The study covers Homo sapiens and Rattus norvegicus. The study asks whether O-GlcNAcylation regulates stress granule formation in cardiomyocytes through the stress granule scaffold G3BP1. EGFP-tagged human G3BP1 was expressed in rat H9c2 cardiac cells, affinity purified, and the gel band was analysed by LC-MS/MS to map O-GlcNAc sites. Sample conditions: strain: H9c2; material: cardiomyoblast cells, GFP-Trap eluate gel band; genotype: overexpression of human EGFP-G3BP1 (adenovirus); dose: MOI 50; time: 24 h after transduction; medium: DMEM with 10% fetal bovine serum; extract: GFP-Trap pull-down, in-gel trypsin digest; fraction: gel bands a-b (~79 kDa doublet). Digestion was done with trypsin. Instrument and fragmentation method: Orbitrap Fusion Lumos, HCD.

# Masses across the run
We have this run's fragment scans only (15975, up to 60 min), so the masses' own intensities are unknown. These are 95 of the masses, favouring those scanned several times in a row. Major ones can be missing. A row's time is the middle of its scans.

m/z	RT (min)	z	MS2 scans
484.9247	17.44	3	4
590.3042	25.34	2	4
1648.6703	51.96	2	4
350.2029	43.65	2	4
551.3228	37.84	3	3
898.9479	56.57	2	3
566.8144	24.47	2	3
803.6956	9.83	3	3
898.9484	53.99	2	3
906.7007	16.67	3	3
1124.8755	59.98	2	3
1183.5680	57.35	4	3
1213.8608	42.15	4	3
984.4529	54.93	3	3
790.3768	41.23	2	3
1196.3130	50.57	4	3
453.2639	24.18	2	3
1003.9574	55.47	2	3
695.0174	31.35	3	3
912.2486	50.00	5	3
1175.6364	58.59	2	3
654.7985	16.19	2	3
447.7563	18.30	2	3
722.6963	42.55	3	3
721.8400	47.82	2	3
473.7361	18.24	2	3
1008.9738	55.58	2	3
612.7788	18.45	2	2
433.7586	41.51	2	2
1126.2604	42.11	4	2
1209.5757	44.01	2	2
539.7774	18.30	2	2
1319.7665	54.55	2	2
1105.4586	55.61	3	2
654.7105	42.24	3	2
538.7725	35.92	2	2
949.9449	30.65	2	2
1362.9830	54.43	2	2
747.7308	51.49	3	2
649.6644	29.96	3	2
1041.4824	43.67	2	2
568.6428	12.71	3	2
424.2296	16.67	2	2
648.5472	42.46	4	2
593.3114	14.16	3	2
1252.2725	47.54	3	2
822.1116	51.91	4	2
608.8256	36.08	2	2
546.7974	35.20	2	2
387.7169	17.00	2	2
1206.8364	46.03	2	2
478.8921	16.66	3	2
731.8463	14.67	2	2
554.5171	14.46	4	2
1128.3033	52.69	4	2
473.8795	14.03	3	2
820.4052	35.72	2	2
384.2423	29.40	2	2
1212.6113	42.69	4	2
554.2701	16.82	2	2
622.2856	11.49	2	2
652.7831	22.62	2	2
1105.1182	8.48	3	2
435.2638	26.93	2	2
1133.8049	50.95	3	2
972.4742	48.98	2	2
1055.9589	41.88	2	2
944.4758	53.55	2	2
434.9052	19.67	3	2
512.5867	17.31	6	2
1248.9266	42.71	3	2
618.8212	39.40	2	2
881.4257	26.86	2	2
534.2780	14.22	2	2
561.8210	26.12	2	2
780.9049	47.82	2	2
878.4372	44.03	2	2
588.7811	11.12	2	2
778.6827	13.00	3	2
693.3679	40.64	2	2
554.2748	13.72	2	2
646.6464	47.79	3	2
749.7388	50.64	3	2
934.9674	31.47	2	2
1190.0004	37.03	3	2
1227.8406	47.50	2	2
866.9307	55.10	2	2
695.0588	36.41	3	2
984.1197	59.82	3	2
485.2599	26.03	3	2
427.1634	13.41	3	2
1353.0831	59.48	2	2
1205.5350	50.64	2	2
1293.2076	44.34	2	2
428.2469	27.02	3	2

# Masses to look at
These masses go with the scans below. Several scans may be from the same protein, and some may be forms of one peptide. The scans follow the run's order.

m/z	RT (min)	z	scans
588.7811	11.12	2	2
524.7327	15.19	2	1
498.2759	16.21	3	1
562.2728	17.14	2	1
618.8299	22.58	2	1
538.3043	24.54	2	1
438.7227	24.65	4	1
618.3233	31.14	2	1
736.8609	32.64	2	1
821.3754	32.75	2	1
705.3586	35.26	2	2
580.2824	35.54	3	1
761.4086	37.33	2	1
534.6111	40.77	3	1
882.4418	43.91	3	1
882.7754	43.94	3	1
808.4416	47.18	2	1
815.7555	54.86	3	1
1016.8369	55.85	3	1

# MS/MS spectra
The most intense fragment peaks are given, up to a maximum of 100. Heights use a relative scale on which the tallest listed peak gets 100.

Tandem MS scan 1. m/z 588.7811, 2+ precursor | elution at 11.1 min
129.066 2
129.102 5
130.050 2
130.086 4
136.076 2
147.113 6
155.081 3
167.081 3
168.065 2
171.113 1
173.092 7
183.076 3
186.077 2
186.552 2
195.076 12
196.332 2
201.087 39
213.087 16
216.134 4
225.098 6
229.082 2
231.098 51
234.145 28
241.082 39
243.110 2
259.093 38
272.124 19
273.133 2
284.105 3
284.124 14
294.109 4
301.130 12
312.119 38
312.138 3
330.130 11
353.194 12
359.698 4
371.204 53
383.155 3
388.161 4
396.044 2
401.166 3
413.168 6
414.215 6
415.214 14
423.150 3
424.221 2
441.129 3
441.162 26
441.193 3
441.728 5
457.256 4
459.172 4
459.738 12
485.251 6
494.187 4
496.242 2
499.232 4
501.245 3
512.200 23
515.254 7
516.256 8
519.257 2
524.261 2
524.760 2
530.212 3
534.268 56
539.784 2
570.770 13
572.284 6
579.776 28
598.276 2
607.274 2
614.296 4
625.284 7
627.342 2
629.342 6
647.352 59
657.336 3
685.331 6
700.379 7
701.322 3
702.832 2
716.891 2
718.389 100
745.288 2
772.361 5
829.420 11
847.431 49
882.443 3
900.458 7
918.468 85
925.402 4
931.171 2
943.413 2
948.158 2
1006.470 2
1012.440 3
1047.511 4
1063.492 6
Peak labels:
147.113 → y1+
234.145 → y2+
371.204 → y3+
534.268 → y4+
647.352 → y5+
718.389 → y6+
359.698 → y6++
847.431 → y7+
424.221 → y7++
918.468 → y8+
459.738 → y8++
1047.511 → y9+
524.261 → y9++
259.093 → b2+
330.130 → b3+
459.172 → b4+
530.212 → b5+
943.413 → b8+
129.102 → y1-H2O+
130.086 → y1-NH3+
216.134 → y2-H2O+
353.194 → y3-H2O+
516.256 → y4-H2O+
629.342 → y5-H2O+
700.379 → y6-H2O+
829.420 → y7-H2O+
415.214 → y7-H2O++
900.458 → y8-H2O+
515.254 → y9-H2O++
241.082 → b2-H2O+
312.119 → b3-H2O+
441.162 → b4-H2O+
512.200 → b5-H2O+
625.284 → b6-H2O+
925.402 → b8-H2O+
1012.440 → b9-H2O+
231.098 → a2+
579.776 → p-H2O++
173.092 → internal-EA-CO
183.076 → internal-EA-H2O
201.087 → internal-EA
225.098 → internal-HS
272.124 → internal-AEA
273.133 → internal-YH-CO
301.130 → internal-YH
388.161 → internal-YHS
401.166 → internal-EAEA
414.215 → internal-LYH
485.251 → internal-ALYH
501.245 → internal-LYHS
136.076 → Imm-Y
524.760 → y9++ isotope
Putative peptide: EEAEALYHSK - 99%
From: Keratin, type II cytoskeletal 2 epidermal (KRT2, P35908, Homo sapiens) (or a close relative), a common contaminant

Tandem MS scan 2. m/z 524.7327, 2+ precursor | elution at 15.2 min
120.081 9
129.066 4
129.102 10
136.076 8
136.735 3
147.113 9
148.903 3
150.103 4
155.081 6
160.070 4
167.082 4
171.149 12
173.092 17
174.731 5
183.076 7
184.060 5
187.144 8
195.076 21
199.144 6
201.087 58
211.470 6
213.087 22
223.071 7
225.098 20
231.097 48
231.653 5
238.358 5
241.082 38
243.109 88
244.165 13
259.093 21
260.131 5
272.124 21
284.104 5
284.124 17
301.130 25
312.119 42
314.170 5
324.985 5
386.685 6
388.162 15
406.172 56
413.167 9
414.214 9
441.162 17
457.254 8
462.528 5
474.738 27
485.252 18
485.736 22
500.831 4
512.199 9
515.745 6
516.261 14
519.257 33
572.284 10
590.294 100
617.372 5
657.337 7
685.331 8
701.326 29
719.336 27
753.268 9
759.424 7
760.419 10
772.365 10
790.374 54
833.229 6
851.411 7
Against scan 1, the neutral mass is about 128.10 Da lighter. Shared peaks include that scan's b2+. Shifted by that mass: scan 1's y3+ to 243.109 (y2+ here), y4+ to 406.172 (y3+ here), y5+ to 519.257 (y4+ here), y6+ to 590.294 (y5+ here), y7+ to 719.336 (y6+ here).
Peak labels:
243.109 → y2+
406.172 → y3+
519.257 → y4+
260.131 → y4++
590.294 → y5+
719.336 → y6+
790.374 → y7+
259.093 → b2+
225.098 → y2-H2O+
388.162 → y3-H2O+
572.284 → y5-H2O+
701.326 → y6-H2O+
772.365 → y7-H2O+
386.685 → y7-H2O++
241.082 → b2-H2O+
312.119 → b3-H2O+
441.162 → b4-H2O+
512.199 → b5-H2O+
231.097 → a2+
173.092 → internal-EA-CO
183.076 → internal-EA-H2O
201.087 → internal-EA
272.124 → internal-AEA
301.130 → internal-YH
314.170 → internal-EAL
414.214 → internal-LYH
485.252 → internal-ALYH
136.076 → Imm-Y
Putative peptide: EEAEALYHS - 99%
From: Keratin, type II cytoskeletal 2 epidermal (KRT2, P35908, Homo sapiens) (or a close relative), a common contaminant

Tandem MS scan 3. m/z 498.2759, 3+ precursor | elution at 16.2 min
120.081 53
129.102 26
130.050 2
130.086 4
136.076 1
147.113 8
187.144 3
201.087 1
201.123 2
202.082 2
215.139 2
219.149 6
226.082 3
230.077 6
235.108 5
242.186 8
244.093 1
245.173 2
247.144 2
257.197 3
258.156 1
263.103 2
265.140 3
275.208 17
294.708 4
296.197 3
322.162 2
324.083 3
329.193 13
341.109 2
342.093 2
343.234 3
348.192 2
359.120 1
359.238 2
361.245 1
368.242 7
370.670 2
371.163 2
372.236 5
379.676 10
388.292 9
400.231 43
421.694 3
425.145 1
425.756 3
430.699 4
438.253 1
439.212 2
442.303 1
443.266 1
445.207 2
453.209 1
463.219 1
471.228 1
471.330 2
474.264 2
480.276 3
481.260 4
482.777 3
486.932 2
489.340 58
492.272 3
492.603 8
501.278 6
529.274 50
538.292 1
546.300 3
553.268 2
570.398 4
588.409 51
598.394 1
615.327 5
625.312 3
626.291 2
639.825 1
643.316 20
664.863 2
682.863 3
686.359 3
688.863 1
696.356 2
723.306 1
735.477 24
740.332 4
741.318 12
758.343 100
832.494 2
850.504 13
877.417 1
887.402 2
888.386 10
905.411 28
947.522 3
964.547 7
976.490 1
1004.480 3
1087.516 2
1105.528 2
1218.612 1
Peak labels:
147.113 → y1+
275.208 → y2+
388.292 → y3+
489.340 → y4+
245.173 → y4++
588.409 → y5+
294.708 → y5++
735.477 → y6+
368.242 → y6++
850.504 → y7+
425.756 → y7++
964.547 → y8+
482.777 → y8++
258.156 → b2+
329.193 → b3+
400.231 → b4+
529.274 → b5+
265.140 → b5++
643.316 → b6+
322.162 → b6++
758.343 → b7+
379.676 → b7++
905.411 → b8+
453.209 → b8++
1004.480 → b9+
1105.528 → b10+
553.268 → b10++
1218.612 → b11+
129.102 → y1-H2O+
130.086 → y1-NH3+
257.197 → y2-H2O+
471.330 → y4-H2O+
570.398 → y5-H2O+
359.238 → y6-H2O++
832.494 → y7-H2O+
947.522 → y8-NH3+
474.264 → y8-NH3++
538.292 → y9-H2O++
625.312 → b6-H2O+
626.291 → b6-NH3+
740.332 → b7-H2O+
741.318 → b7-NH3+
370.670 → b7-H2O++
371.163 → b7-NH3++
887.402 → b8-H2O+
888.386 → b8-NH3+
1087.516 → b10-H2O+
372.236 → a4+
501.278 → a5+
877.417 → a8+
976.490 → a9+
492.272 → p-H2O+++
492.603 → p-NH3+++
187.144 → internal-TL-CO
201.087 → internal-AE
201.123 → internal-VT
202.082 → internal-ND-CO
215.139 → internal-TL
219.149 → internal-FV-CO
226.082 → internal-EN-H2O
230.077 → internal-ND
235.108 → internal-DF-CO
242.186 → internal-LK
244.093 → internal-EN
247.144 → internal-FV
263.103 → internal-DF
341.109 → internal-END-H2O
343.234 → internal-TLK
348.192 → internal-FVT
359.120 → internal-END
442.303 → internal-VTLK
463.219 → internal-DFVT
120.081 → Imm-F
Putative peptide: RTAAENDFVTLKK - 99%
From: Keratin, type II cytoskeletal 2 epidermal (KRT2, P35908, Homo sapiens) (or a close relative), a common contaminant

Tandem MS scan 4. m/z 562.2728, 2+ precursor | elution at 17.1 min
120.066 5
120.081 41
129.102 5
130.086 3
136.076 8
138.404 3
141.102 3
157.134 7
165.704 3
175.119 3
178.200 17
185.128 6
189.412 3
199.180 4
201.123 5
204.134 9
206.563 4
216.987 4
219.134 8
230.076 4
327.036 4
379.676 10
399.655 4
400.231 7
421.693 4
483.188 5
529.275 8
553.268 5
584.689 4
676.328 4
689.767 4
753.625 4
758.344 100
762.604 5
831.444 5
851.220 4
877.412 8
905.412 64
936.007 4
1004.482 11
Against scan 3, the neutral mass is about 369.27 Da lighter. Recurring here: scan 3's b4+, b5+, b7+, b7++, b8+ and b9+. Moved by the same mass: that scan's y4+ to 120.066 (y1+ here), y5+ to 219.134 (y2+ here).
Peak labels:
120.066 → y1+
219.134 → y2+
400.231 → b4+
529.275 → b5+
758.344 → b7+
379.676 → b7++
905.412 → b8+
1004.482 → b9+
201.123 → y2-H2O+
877.412 → a8+
553.268 → p-H2O++
230.076 → internal-ND
120.081 → Imm-F
Putative peptide: RTAAENDFVT - 99%
From: Keratin, type II cytoskeletal 2 epidermal (KRT2, P35908, Homo sapiens) (or a close relative), a common contaminant

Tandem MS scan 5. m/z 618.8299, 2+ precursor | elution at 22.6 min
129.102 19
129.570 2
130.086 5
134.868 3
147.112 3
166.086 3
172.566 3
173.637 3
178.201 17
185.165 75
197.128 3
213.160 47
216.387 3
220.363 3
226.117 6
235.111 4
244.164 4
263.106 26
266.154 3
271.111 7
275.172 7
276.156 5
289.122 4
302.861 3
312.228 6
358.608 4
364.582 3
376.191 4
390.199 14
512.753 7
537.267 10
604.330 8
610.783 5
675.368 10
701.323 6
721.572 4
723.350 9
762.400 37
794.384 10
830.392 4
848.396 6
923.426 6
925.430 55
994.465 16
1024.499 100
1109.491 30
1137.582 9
Peak labels:
147.112 → y1+
275.172 → y3+
390.199 → y4+
604.330 → y6+
675.368 → y7+
762.400 → y8+
925.430 → y9+
1024.499 → y10+
512.753 → y10++
1137.582 → y11+
213.160 → b2+
312.228 → b3+
129.102 → y1-H2O+
130.086 → y1-NH3+
185.165 → a2+
235.111 → internal-VM[Dioxidation]-CO
263.106 → internal-VM[Dioxidation]
376.191 → internal-IVM[Dioxidation]
Putative peptide: VIVM[Dioxidation]SATLDAGK - 90%
From: ATP-dependent RNA helicase DHX15 (DHX15, O43143, Homo sapiens)

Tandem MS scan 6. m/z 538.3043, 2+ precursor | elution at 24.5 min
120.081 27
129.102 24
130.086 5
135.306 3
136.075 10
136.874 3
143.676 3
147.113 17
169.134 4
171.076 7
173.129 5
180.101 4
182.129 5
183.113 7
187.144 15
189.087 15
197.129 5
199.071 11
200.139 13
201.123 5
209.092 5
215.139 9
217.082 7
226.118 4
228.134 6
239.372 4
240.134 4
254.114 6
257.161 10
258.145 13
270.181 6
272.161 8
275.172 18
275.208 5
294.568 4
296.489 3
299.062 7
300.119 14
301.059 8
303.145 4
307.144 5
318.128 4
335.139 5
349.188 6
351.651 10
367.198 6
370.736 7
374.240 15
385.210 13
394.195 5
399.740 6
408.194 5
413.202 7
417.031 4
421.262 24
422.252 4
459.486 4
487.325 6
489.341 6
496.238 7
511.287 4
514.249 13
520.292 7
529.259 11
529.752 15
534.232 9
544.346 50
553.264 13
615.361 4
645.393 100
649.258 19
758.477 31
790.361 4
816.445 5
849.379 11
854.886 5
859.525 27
Peak labels:
147.113 → y1+
275.172 → y2+
374.240 → y3+
487.325 → y4+
544.346 → y5+
645.393 → y6+
758.477 → y7+
859.525 → y8+
217.082 → b2+
318.128 → b3+
129.102 → y1-H2O+
130.086 → y1-NH3+
257.161 → y2-H2O+
258.145 → y2-NH3+
370.736 → y7-H2O++
421.262 → y8-H2O++
199.071 → b2-H2O+
300.119 → b3-H2O+
413.202 → b4-H2O+
514.249 → b5-H2O+
189.087 → a2+
187.144 → internal-TL-CO
197.129 → internal-TL-H2O
200.139 → internal-VQ-CO
215.139 → internal-TL
228.134 → internal-VQ
270.181 → internal-GLV
272.161 → internal-LTG
Putative peptide: ESTLTGLVQK - 99%
From: Calcium uptake protein 2, mitochondrial (Micu2, F1LMJ8, Rattus norvegicus)

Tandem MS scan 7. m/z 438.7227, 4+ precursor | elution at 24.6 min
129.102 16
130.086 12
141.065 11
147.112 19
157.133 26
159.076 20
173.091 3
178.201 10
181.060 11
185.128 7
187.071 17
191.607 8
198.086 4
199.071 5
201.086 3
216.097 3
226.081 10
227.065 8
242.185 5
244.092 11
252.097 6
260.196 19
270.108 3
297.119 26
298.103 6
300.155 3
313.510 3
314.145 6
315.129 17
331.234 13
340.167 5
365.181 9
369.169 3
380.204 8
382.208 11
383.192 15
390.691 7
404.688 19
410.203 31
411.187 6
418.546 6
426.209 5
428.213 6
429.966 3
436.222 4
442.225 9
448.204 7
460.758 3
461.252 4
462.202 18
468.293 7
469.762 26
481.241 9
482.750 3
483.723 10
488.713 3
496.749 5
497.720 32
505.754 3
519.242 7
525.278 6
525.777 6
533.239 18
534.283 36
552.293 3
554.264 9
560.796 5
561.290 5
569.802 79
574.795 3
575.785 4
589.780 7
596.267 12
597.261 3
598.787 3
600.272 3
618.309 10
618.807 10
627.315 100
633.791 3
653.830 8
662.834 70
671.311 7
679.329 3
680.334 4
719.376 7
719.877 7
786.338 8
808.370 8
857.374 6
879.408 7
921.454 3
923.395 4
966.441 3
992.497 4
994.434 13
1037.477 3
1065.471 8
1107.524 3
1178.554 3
Peak labels:
147.112 → y1+
260.196 → y2+
331.234 → y3+
468.293 → y4+
469.762 → y8++
313.510 → y8+++
534.283 → y9++
569.802 → y10++
380.204 → y10+++
627.315 → y11++
418.546 → y11+++
662.834 → y12++
442.225 → y12+++
719.376 → y13++
244.092 → b2+
315.129 → b3+
428.213 → b4+
129.102 → y1-H2O+
130.086 → y1-NH3+
242.185 → y2-H2O+
460.758 → y8-H2O++
461.252 → y8-NH3++
525.278 → y9-H2O++
560.796 → y10-H2O++
561.290 → y10-NH3++
618.309 → y11-H2O++
618.807 → y11-NH3++
653.830 → y12-H2O++
226.081 → b2-H2O+
227.065 → b2-NH3+
297.119 → b3-H2O+
298.103 → b3-NH3+
410.203 → b4-H2O+
411.187 → b4-NH3+
481.241 → b5-H2O+
596.267 → b6-H2O+
633.791 → b12-H2O++
216.097 → a2+
157.133 → internal-AI-CO
159.076 → internal-DA-CO
173.091 → internal-AE-CO
185.128 → internal-AI
187.071 → internal-DA
201.086 → internal-AE
300.155 → internal-DAI
525.777 → y9-H2O++ isotope
719.877 → y13++ isotope
Putative peptide: QDAIADAEQRGEHALK - 99%
From: Keratin, type II cytoskeletal 2 epidermal (KRT2, P35908, Homo sapiens) (or a close relative), a common contaminant

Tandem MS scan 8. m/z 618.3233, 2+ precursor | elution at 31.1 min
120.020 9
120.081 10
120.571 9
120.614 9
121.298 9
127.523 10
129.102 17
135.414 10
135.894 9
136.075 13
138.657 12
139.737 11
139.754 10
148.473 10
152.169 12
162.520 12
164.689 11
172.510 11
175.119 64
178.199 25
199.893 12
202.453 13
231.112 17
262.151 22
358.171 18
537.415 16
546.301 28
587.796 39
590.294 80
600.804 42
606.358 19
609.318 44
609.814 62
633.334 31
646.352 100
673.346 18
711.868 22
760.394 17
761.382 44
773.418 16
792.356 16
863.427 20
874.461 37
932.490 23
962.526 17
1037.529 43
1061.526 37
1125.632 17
Peak labels:
175.119 → y1+
646.352 → y6+
761.382 → y7+
874.461 → y8+
1037.529 → y9+
590.294 → b4+
760.394 → b6+
932.490 → b8+
1061.526 → b9+
358.171 → y3-NH3+
609.318 → p-H2O++
609.814 → p-NH3++
136.075 → Imm-Y
Putative peptide: [Acetyl]-RYLDGLTAER - 90%
From: Keratin, type II cytoskeletal 2 epidermal (KRT2, P35908, Homo sapiens) (or a close relative), a common contaminant

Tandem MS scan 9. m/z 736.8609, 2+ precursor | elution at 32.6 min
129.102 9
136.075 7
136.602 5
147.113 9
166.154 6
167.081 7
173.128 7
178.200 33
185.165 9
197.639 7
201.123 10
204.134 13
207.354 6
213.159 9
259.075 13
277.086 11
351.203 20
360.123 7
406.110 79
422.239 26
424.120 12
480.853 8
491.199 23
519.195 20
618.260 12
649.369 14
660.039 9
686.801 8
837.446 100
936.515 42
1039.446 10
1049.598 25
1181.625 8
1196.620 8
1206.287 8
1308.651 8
Peak labels:
147.113 → y1+
204.134 → y2+
351.203 → y3+
422.239 → y4+
649.369 → y7+
837.446 → y9+
936.515 → y10+
1049.598 → y11+
277.086 → b2+
424.120 → b3+
129.102 → y1-H2O+
259.075 → b2-H2O+
360.123 → b3-CH4SO+
406.110 → b3-H2O+
519.195 → b4-H2O+
618.260 → b5-H2O+
173.128 → internal-VT-CO
185.165 → internal-LV-CO
201.123 → internal-VT
213.159 → internal-LV
Putative peptide: EM[Oxidation]M[Oxidation]LVTSGAVAFGK - 99%
From: Delta-1-pyrroline-5-carboxylate synthase (Aldh18a1, A0A8I6AAN3, Rattus norvegicus)

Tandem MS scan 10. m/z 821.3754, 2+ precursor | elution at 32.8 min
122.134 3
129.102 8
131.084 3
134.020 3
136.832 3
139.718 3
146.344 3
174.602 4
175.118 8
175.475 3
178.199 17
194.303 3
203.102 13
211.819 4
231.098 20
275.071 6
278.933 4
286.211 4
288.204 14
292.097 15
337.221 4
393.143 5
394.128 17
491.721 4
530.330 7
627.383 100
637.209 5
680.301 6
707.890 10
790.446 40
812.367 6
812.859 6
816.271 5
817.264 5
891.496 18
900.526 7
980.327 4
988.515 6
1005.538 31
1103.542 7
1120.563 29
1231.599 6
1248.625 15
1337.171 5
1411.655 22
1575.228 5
Peak labels:
175.118 → y1+
288.204 → y2+
530.330 → y4+
627.383 → y5+
790.446 → y6+
891.496 → y7+
1005.538 → y8+
1120.563 → y9+
1248.625 → y10+
1411.655 → y11+
231.098 → b2+
394.128 → b3+
637.209 → b5+
988.515 → y8-NH3+
1103.542 → y9-NH3+
1231.599 → y10-NH3+
203.102 → a2+
812.367 → p-H2O++
812.859 → p-NH3++
292.097 → internal-M[Dioxidation]Q
Putative peptide: TEM[Dioxidation]QDNTYPEILR - 90%
From: ATP-dependent RNA helicase DHX15 (DHX15, O43143, Homo sapiens)

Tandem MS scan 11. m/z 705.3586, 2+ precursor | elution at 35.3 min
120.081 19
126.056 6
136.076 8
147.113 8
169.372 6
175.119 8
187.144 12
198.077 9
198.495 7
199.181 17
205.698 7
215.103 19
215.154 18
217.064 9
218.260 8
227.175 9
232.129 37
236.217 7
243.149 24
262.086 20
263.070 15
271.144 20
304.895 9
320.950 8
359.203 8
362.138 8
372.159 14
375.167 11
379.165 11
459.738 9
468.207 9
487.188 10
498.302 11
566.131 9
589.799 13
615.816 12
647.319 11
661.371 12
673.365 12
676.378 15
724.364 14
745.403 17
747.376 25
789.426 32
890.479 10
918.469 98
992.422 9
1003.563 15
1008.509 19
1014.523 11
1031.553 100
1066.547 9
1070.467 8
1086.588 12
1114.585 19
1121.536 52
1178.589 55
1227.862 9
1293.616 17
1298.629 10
Peak labels:
232.129 → y2+
379.165 → y3+
227.175 → b2+
498.302 → b4+
661.371 → b5+
789.426 → b6+
918.469 → b7+
459.738 → b7++
1031.553 → b8+
1178.589 → b9+
589.799 → b9++
215.103 → y2-NH3+
362.138 → y3-NH3+
1014.523 → b8-NH3+
1114.585 → b9-CH4SO+
199.181 → a2+
890.479 → a7+
1003.563 → a8+
262.086 → internal-M[Oxidation]N
375.167 → internal-LM[Oxidation]N
136.076 → Imm-Y
Putative peptide: LLRDYQELM[Oxidation]NV - 99%
From: Keratin, type II cytoskeletal 2 epidermal (KRT2, P35908, Homo sapiens) (or a close relative), a common contaminant

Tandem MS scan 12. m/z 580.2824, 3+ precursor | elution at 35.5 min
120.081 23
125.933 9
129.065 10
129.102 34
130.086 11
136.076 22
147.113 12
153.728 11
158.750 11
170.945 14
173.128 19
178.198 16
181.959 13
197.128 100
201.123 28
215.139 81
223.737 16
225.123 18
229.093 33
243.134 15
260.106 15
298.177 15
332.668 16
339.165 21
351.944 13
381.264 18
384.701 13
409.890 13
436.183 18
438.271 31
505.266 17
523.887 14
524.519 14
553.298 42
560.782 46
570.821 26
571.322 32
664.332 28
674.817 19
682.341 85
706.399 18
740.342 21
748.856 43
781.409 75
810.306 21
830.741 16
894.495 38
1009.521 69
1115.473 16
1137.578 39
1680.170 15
Peak labels:
147.113 → y1+
438.271 → y3+
553.298 → y4+
682.341 → y5+
781.409 → y6+
894.495 → y7+
1009.521 → y8+
505.266 → y8++
1137.578 → y9+
748.856 → y12++
243.134 → b2+
129.102 → y1-H2O+
130.086 → y1-NH3+
664.332 → y5-H2O+
332.668 → y5-H2O++
560.782 → y9-NH3++
740.342 → y12-NH3++
225.123 → b2-H2O+
339.165 → b3-H2O+
215.139 → a2+
229.093 → internal-NN
260.106 → internal-MQ
136.076 → Imm-Y
Putative peptide: ELNNMQDLVEDYKK - 99%
From: Keratin, type II cytoskeletal 2 epidermal (KRT2, P35908, Homo sapiens) (or a close relative), a common contaminant

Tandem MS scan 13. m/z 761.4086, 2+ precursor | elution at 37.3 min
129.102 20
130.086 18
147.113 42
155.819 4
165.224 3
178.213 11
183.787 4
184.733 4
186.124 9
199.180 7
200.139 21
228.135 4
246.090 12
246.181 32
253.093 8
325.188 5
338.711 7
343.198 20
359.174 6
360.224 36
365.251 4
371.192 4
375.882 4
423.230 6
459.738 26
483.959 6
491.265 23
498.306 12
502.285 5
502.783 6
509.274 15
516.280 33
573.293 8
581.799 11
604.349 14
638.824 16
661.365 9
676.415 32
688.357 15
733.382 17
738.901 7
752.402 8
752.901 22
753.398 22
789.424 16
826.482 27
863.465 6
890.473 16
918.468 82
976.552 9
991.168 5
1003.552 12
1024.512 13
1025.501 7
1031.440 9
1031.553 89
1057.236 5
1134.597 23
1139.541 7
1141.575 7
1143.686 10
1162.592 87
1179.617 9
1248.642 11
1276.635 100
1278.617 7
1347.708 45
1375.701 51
Against scan 11, the neutral mass is about 112.10 Da heavier. Shared peaks include scan 11's b4+, b5+, b6+, b7+, b7++ and b8+. Moved by the same mass: scan 11's y3+ to 491.265 (y4+ here).
Peak labels:
147.113 → y1+
246.181 → y2+
360.224 → y3+
491.265 → y4+
604.349 → y5+
1024.512 → y8+
1139.541 → y9+
498.306 → b4+
661.365 → b5+
789.424 → b6+
918.468 → b7+
459.738 → b7++
1031.553 → b8+
516.280 → b8++
1162.592 → b9+
581.799 → b9++
1276.635 → b10+
638.824 → b10++
1375.701 → b11+
688.357 → b11++
129.102 → y1-H2O+
130.086 → y1-NH3+
343.198 → y3-NH3+
1278.617 → y10-NH3+
573.293 → b9-NH3++
199.180 → a2+
890.473 → a7+
1003.552 → a8+
1134.597 → a9+
1248.642 → a10+
1347.708 → a11+
752.402 → p-H2O++
752.901 → p-NH3++
246.090 → internal-MN
359.174 → internal-LMN
371.192 → internal-QEL
753.398 → p-NH3++ isotope
Putative peptide: LLRDYQELMNVK - 99%
From: Keratin, type II cytoskeletal 2 epidermal (KRT2, P35908, Homo sapiens) (or a close relative), a common contaminant

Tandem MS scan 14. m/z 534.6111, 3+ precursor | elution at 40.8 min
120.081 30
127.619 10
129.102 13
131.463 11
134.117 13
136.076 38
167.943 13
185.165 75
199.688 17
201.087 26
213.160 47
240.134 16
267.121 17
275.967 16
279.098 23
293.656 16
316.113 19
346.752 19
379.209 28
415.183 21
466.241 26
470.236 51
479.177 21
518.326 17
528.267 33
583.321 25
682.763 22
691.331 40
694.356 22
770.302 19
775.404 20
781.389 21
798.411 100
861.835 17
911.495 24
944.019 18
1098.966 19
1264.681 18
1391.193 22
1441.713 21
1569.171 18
Peak labels:
470.236 → y4+
583.321 → y5+
798.411 → y7+
911.495 → y8+
213.160 → b2+
691.331 → b6+
694.356 → y6-NH3+
781.389 → y7-NH3+
185.165 → a2+
201.087 → internal-AE
279.098 → internal-YD
316.113 → internal-DAE
379.209 → internal-QIH
466.241 → internal-SQIH
479.177 → internal-YDAE
136.076 → Imm-Y
Putative peptide: VLYDAEISQIHQSV - 90%
From: Keratin, type II cytoskeletal 2 epidermal (KRT2, P35908, Homo sapiens) (or a close relative), a common contaminant

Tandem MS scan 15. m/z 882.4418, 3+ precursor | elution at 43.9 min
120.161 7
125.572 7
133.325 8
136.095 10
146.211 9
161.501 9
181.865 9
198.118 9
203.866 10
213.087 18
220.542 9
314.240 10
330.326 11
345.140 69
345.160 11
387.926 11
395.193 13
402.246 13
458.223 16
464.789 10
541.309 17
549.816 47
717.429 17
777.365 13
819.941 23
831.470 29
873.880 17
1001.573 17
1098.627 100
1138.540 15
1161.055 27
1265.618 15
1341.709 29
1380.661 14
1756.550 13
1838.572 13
Peak labels:
402.246 → y3+
717.429 → y6+
831.470 → y7+
1001.573 → y9+
1098.627 → y10+
549.816 → y10++
1341.709 → y12+
819.941 → y15++
345.140 → b3+
458.223 → b4+
Putative peptide: TNEIEYQEPTVNEPGLNTTLQVR - 90%
From: Calcium uptake protein 2, mitochondrial (Micu2, F1LMJ8, Rattus norvegicus)

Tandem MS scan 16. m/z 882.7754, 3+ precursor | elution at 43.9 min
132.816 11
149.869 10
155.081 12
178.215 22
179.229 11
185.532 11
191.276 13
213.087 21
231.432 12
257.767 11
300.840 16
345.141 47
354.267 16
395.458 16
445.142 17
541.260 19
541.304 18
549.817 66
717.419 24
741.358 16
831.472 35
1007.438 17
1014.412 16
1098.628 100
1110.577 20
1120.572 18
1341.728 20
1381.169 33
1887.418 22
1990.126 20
Peak labels:
717.419 → y6+
831.472 → y7+
1098.628 → y10+
549.817 → y10++
1341.728 → y12+
345.141 → b3+
1007.438 → b8+
541.304 → y10-NH3++
155.081 → internal-PG
541.260 → internal-PTVNE
Putative peptide: TNEIEYQEPTVNEPGLNTTLQVR isolated at M+1 - 90%
From: Calcium uptake protein 2, mitochondrial (Micu2, F1LMJ8, Rattus norvegicus)

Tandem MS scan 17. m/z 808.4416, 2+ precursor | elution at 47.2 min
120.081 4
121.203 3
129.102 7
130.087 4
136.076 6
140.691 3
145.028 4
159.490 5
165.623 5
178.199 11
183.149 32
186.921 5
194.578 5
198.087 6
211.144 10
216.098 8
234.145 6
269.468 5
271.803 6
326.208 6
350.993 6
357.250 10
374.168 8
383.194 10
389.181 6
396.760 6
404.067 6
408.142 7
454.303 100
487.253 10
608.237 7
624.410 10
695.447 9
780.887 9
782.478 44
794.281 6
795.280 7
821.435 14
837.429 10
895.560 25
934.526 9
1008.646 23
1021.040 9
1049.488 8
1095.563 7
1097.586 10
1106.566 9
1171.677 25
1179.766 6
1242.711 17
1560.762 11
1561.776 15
Peak labels:
357.250 → y3+
454.303 → y4+
624.410 → y6+
695.447 → y7+
782.478 → y8+
895.560 → y9+
1008.646 → y10+
1171.677 → y11+
1242.711 → y12+
374.168 → b4+
608.237 → b6+
1049.488 → b11+
129.102 → y1-H2O+
130.087 → y1-NH3+
183.149 → internal-LP-CO
198.087 → internal-TN-H2O
211.144 → internal-LP
216.098 → internal-TN
Putative peptide: ASTNAM[Dioxidation]LISAGLPPLK - 90%
From: ATP-dependent RNA helicase DHX15 (DHX15, O43143, Homo sapiens)

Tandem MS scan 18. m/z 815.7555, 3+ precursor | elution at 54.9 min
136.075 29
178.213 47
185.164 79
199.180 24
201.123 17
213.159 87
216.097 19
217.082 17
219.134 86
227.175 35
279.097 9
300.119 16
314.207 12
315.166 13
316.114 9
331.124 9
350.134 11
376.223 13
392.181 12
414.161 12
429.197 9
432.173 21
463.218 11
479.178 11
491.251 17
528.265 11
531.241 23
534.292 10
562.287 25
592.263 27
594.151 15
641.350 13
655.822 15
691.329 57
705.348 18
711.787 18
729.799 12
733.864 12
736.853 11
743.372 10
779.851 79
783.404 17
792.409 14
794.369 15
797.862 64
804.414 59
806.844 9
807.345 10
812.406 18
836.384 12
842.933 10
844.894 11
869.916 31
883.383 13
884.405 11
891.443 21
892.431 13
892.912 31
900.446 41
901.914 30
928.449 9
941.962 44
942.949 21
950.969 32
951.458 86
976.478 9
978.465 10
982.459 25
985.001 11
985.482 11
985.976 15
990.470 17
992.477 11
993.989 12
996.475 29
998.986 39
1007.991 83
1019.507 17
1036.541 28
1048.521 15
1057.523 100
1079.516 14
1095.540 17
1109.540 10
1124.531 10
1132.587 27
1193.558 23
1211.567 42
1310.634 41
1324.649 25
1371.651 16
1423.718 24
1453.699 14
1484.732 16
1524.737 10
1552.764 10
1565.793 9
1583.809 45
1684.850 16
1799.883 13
Peak labels:
219.134 → y2+
213.159 → b2+
376.223 → b3+
491.251 → b4+
562.287 → b5+
691.329 → b6+
804.414 → b7+
891.443 → b8+
1019.507 → b9+
1132.587 → b10+
1484.732 → b13+
1583.809 → b14+
792.409 → b14++
1684.850 → b15+
842.933 → b15++
1799.883 → b16+
900.446 → b16++
950.969 → b17++
1007.991 → b18++
1057.523 → b19++
201.123 → y2-H2O+
314.207 → y3-H2O+
733.864 → b13-H2O++
1565.793 → b14-H2O+
783.404 → b14-H2O++
941.962 → b17-H2O++
998.986 → b18-H2O++
1048.521 → b19-H2O++
185.164 → a2+
534.292 → a5+
199.180 → internal-IL-CO
216.097 → internal-SQ
217.082 → internal-TD
227.175 → internal-IL
279.097 → internal-YD
315.166 → internal-QSV
316.114 → internal-DAE
331.124 → internal-DTN
350.134 → internal-YDA
392.181 → internal-LYD
429.197 → internal-DAEI
432.173 → internal-TDTN
463.218 → internal-LYDA
479.178 → internal-YDAE
136.075 → Imm-Y
Putative peptide: VLYDAEISQIHQSVTDTNVILS - 99%
From: Keratin, type II cytoskeletal 2 epidermal (KRT2, P35908, Homo sapiens) (or a close relative), a common contaminant

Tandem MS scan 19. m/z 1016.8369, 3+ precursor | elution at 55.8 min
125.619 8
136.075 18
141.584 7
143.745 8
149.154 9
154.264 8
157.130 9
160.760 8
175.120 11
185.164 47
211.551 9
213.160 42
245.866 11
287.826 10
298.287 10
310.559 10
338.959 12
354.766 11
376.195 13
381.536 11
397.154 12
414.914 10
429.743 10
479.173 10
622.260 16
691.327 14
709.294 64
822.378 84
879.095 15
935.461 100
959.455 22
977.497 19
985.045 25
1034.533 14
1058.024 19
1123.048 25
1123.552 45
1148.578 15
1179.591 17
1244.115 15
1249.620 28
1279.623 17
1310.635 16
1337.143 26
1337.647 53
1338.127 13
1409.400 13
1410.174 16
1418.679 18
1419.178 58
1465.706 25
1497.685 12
Against scan 18, the neutral mass is about 603.24 Da heavier. Shared peaks include scan 18's b2+ and b6+. Moved by the same mass: scan 18's y2+ to 822.378 (y7+ here).
Peak labels:
175.120 → y1+
376.195 → y3+
622.260 → y5+
709.294 → y6+
822.378 → y7+
935.461 → y8+
1034.533 → y9+
1148.578 → y10+
1249.620 → y11+
1465.706 → y13+
1123.048 → y20++
1179.591 → y21++
1244.115 → y22++
1418.679 → y25++
213.160 → b2+
691.327 → b6+
1337.143 → b24++
1410.174 → y25-NH3++
185.164 → a2+
136.075 → Imm-Y
1123.552 → y20++ isotope
1337.647 → b24++ isotope
1419.178 → y25++ isotope
Putative peptide: VLYDAEISQIHQSVTDTNVILSMDNSR - 99%
From: Keratin, type II cytoskeletal 2 epidermal (KRT2, P35908, Homo sapiens) (or a close relative), a common contaminant

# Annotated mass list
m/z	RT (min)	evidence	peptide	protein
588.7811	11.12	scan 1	EEAEALYHSK	KRT2 of Homo sapiens (or a close relative), a contaminant
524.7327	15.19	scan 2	EEAEALYHS	KRT2 of Homo sapiens (or a close relative), a contaminant
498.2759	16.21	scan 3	RTAAENDFVTLKK	KRT2 of Homo sapiens (or a close relative), a contaminant
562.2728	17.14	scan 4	RTAAENDFVT	KRT2 of Homo sapiens (or a close relative), a contaminant
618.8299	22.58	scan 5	VIVM[Dioxidation]SATLDAGK	DHX15
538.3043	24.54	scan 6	ESTLTGLVQK	Micu2
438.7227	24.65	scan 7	QDAIADAEQRGEHALK	KRT2 of Homo sapiens (or a close relative), a contaminant
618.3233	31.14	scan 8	[Acetyl]-RYLDGLTAER	KRT2 of Homo sapiens (or a close relative), a contaminant
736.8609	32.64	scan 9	EM[Oxidation]M[Oxidation]LVTSGAVAFGK	Aldh18a1
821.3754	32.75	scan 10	TEM[Dioxidation]QDNTYPEILR	DHX15
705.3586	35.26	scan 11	LLRDYQELM[Oxidation]NV	KRT2 of Homo sapiens (or a close relative), a contaminant
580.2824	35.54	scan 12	ELNNMQDLVEDYKK	KRT2 of Homo sapiens (or a close relative), a contaminant
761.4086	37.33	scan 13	LLRDYQELMNVK	KRT2 of Homo sapiens (or a close relative), a contaminant
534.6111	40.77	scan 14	VLYDAEISQIHQSV	KRT2 of Homo sapiens (or a close relative), a contaminant
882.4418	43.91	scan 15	TNEIEYQEPTVNEPGLNTTLQVR	Micu2
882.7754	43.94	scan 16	TNEIEYQEPTVNEPGLNTTLQVR isolated at M+1	Micu2
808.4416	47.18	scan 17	ASTNAM[Dioxidation]LISAGLPPLK	DHX15
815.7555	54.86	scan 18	VLYDAEISQIHQSVTDTNVILS	KRT2 of Homo sapiens (or a close relative), a contaminant
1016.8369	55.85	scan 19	VLYDAEISQIHQSVTDTNVILSMDNSR	KRT2 of Homo sapiens (or a close relative), a contaminant

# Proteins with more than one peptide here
- Scans 1, 2, 3, 4, 7, 8, 11, 12, 13, 14, 18 and 19: 12 peptides of Keratin, type II cytoskeletal 2 epidermal (KRT2, P35908, Homo sapiens), a common contaminant. These scans cover residues 238-247, 253-266, 275-287, 315-341, 365-374, 421-436 and 459-470 of its 639 residues. 2 of the peptides could also come from a close relative.
- Scans 5, 10 and 17: 3 peptides of ATP-dependent RNA helicase DHX15 (DHX15, O43143, Homo sapiens). These scans cover residues 63-78, 288-299 and 492-504 of its 795 residues.
- Scans 6, 15 and 16: 2 peptides of Calcium uptake protein 2, mitochondrial (Micu2, F1LMJ8, Rattus norvegicus). These scans cover residues 91-100 and 241-263 of its 460 residues.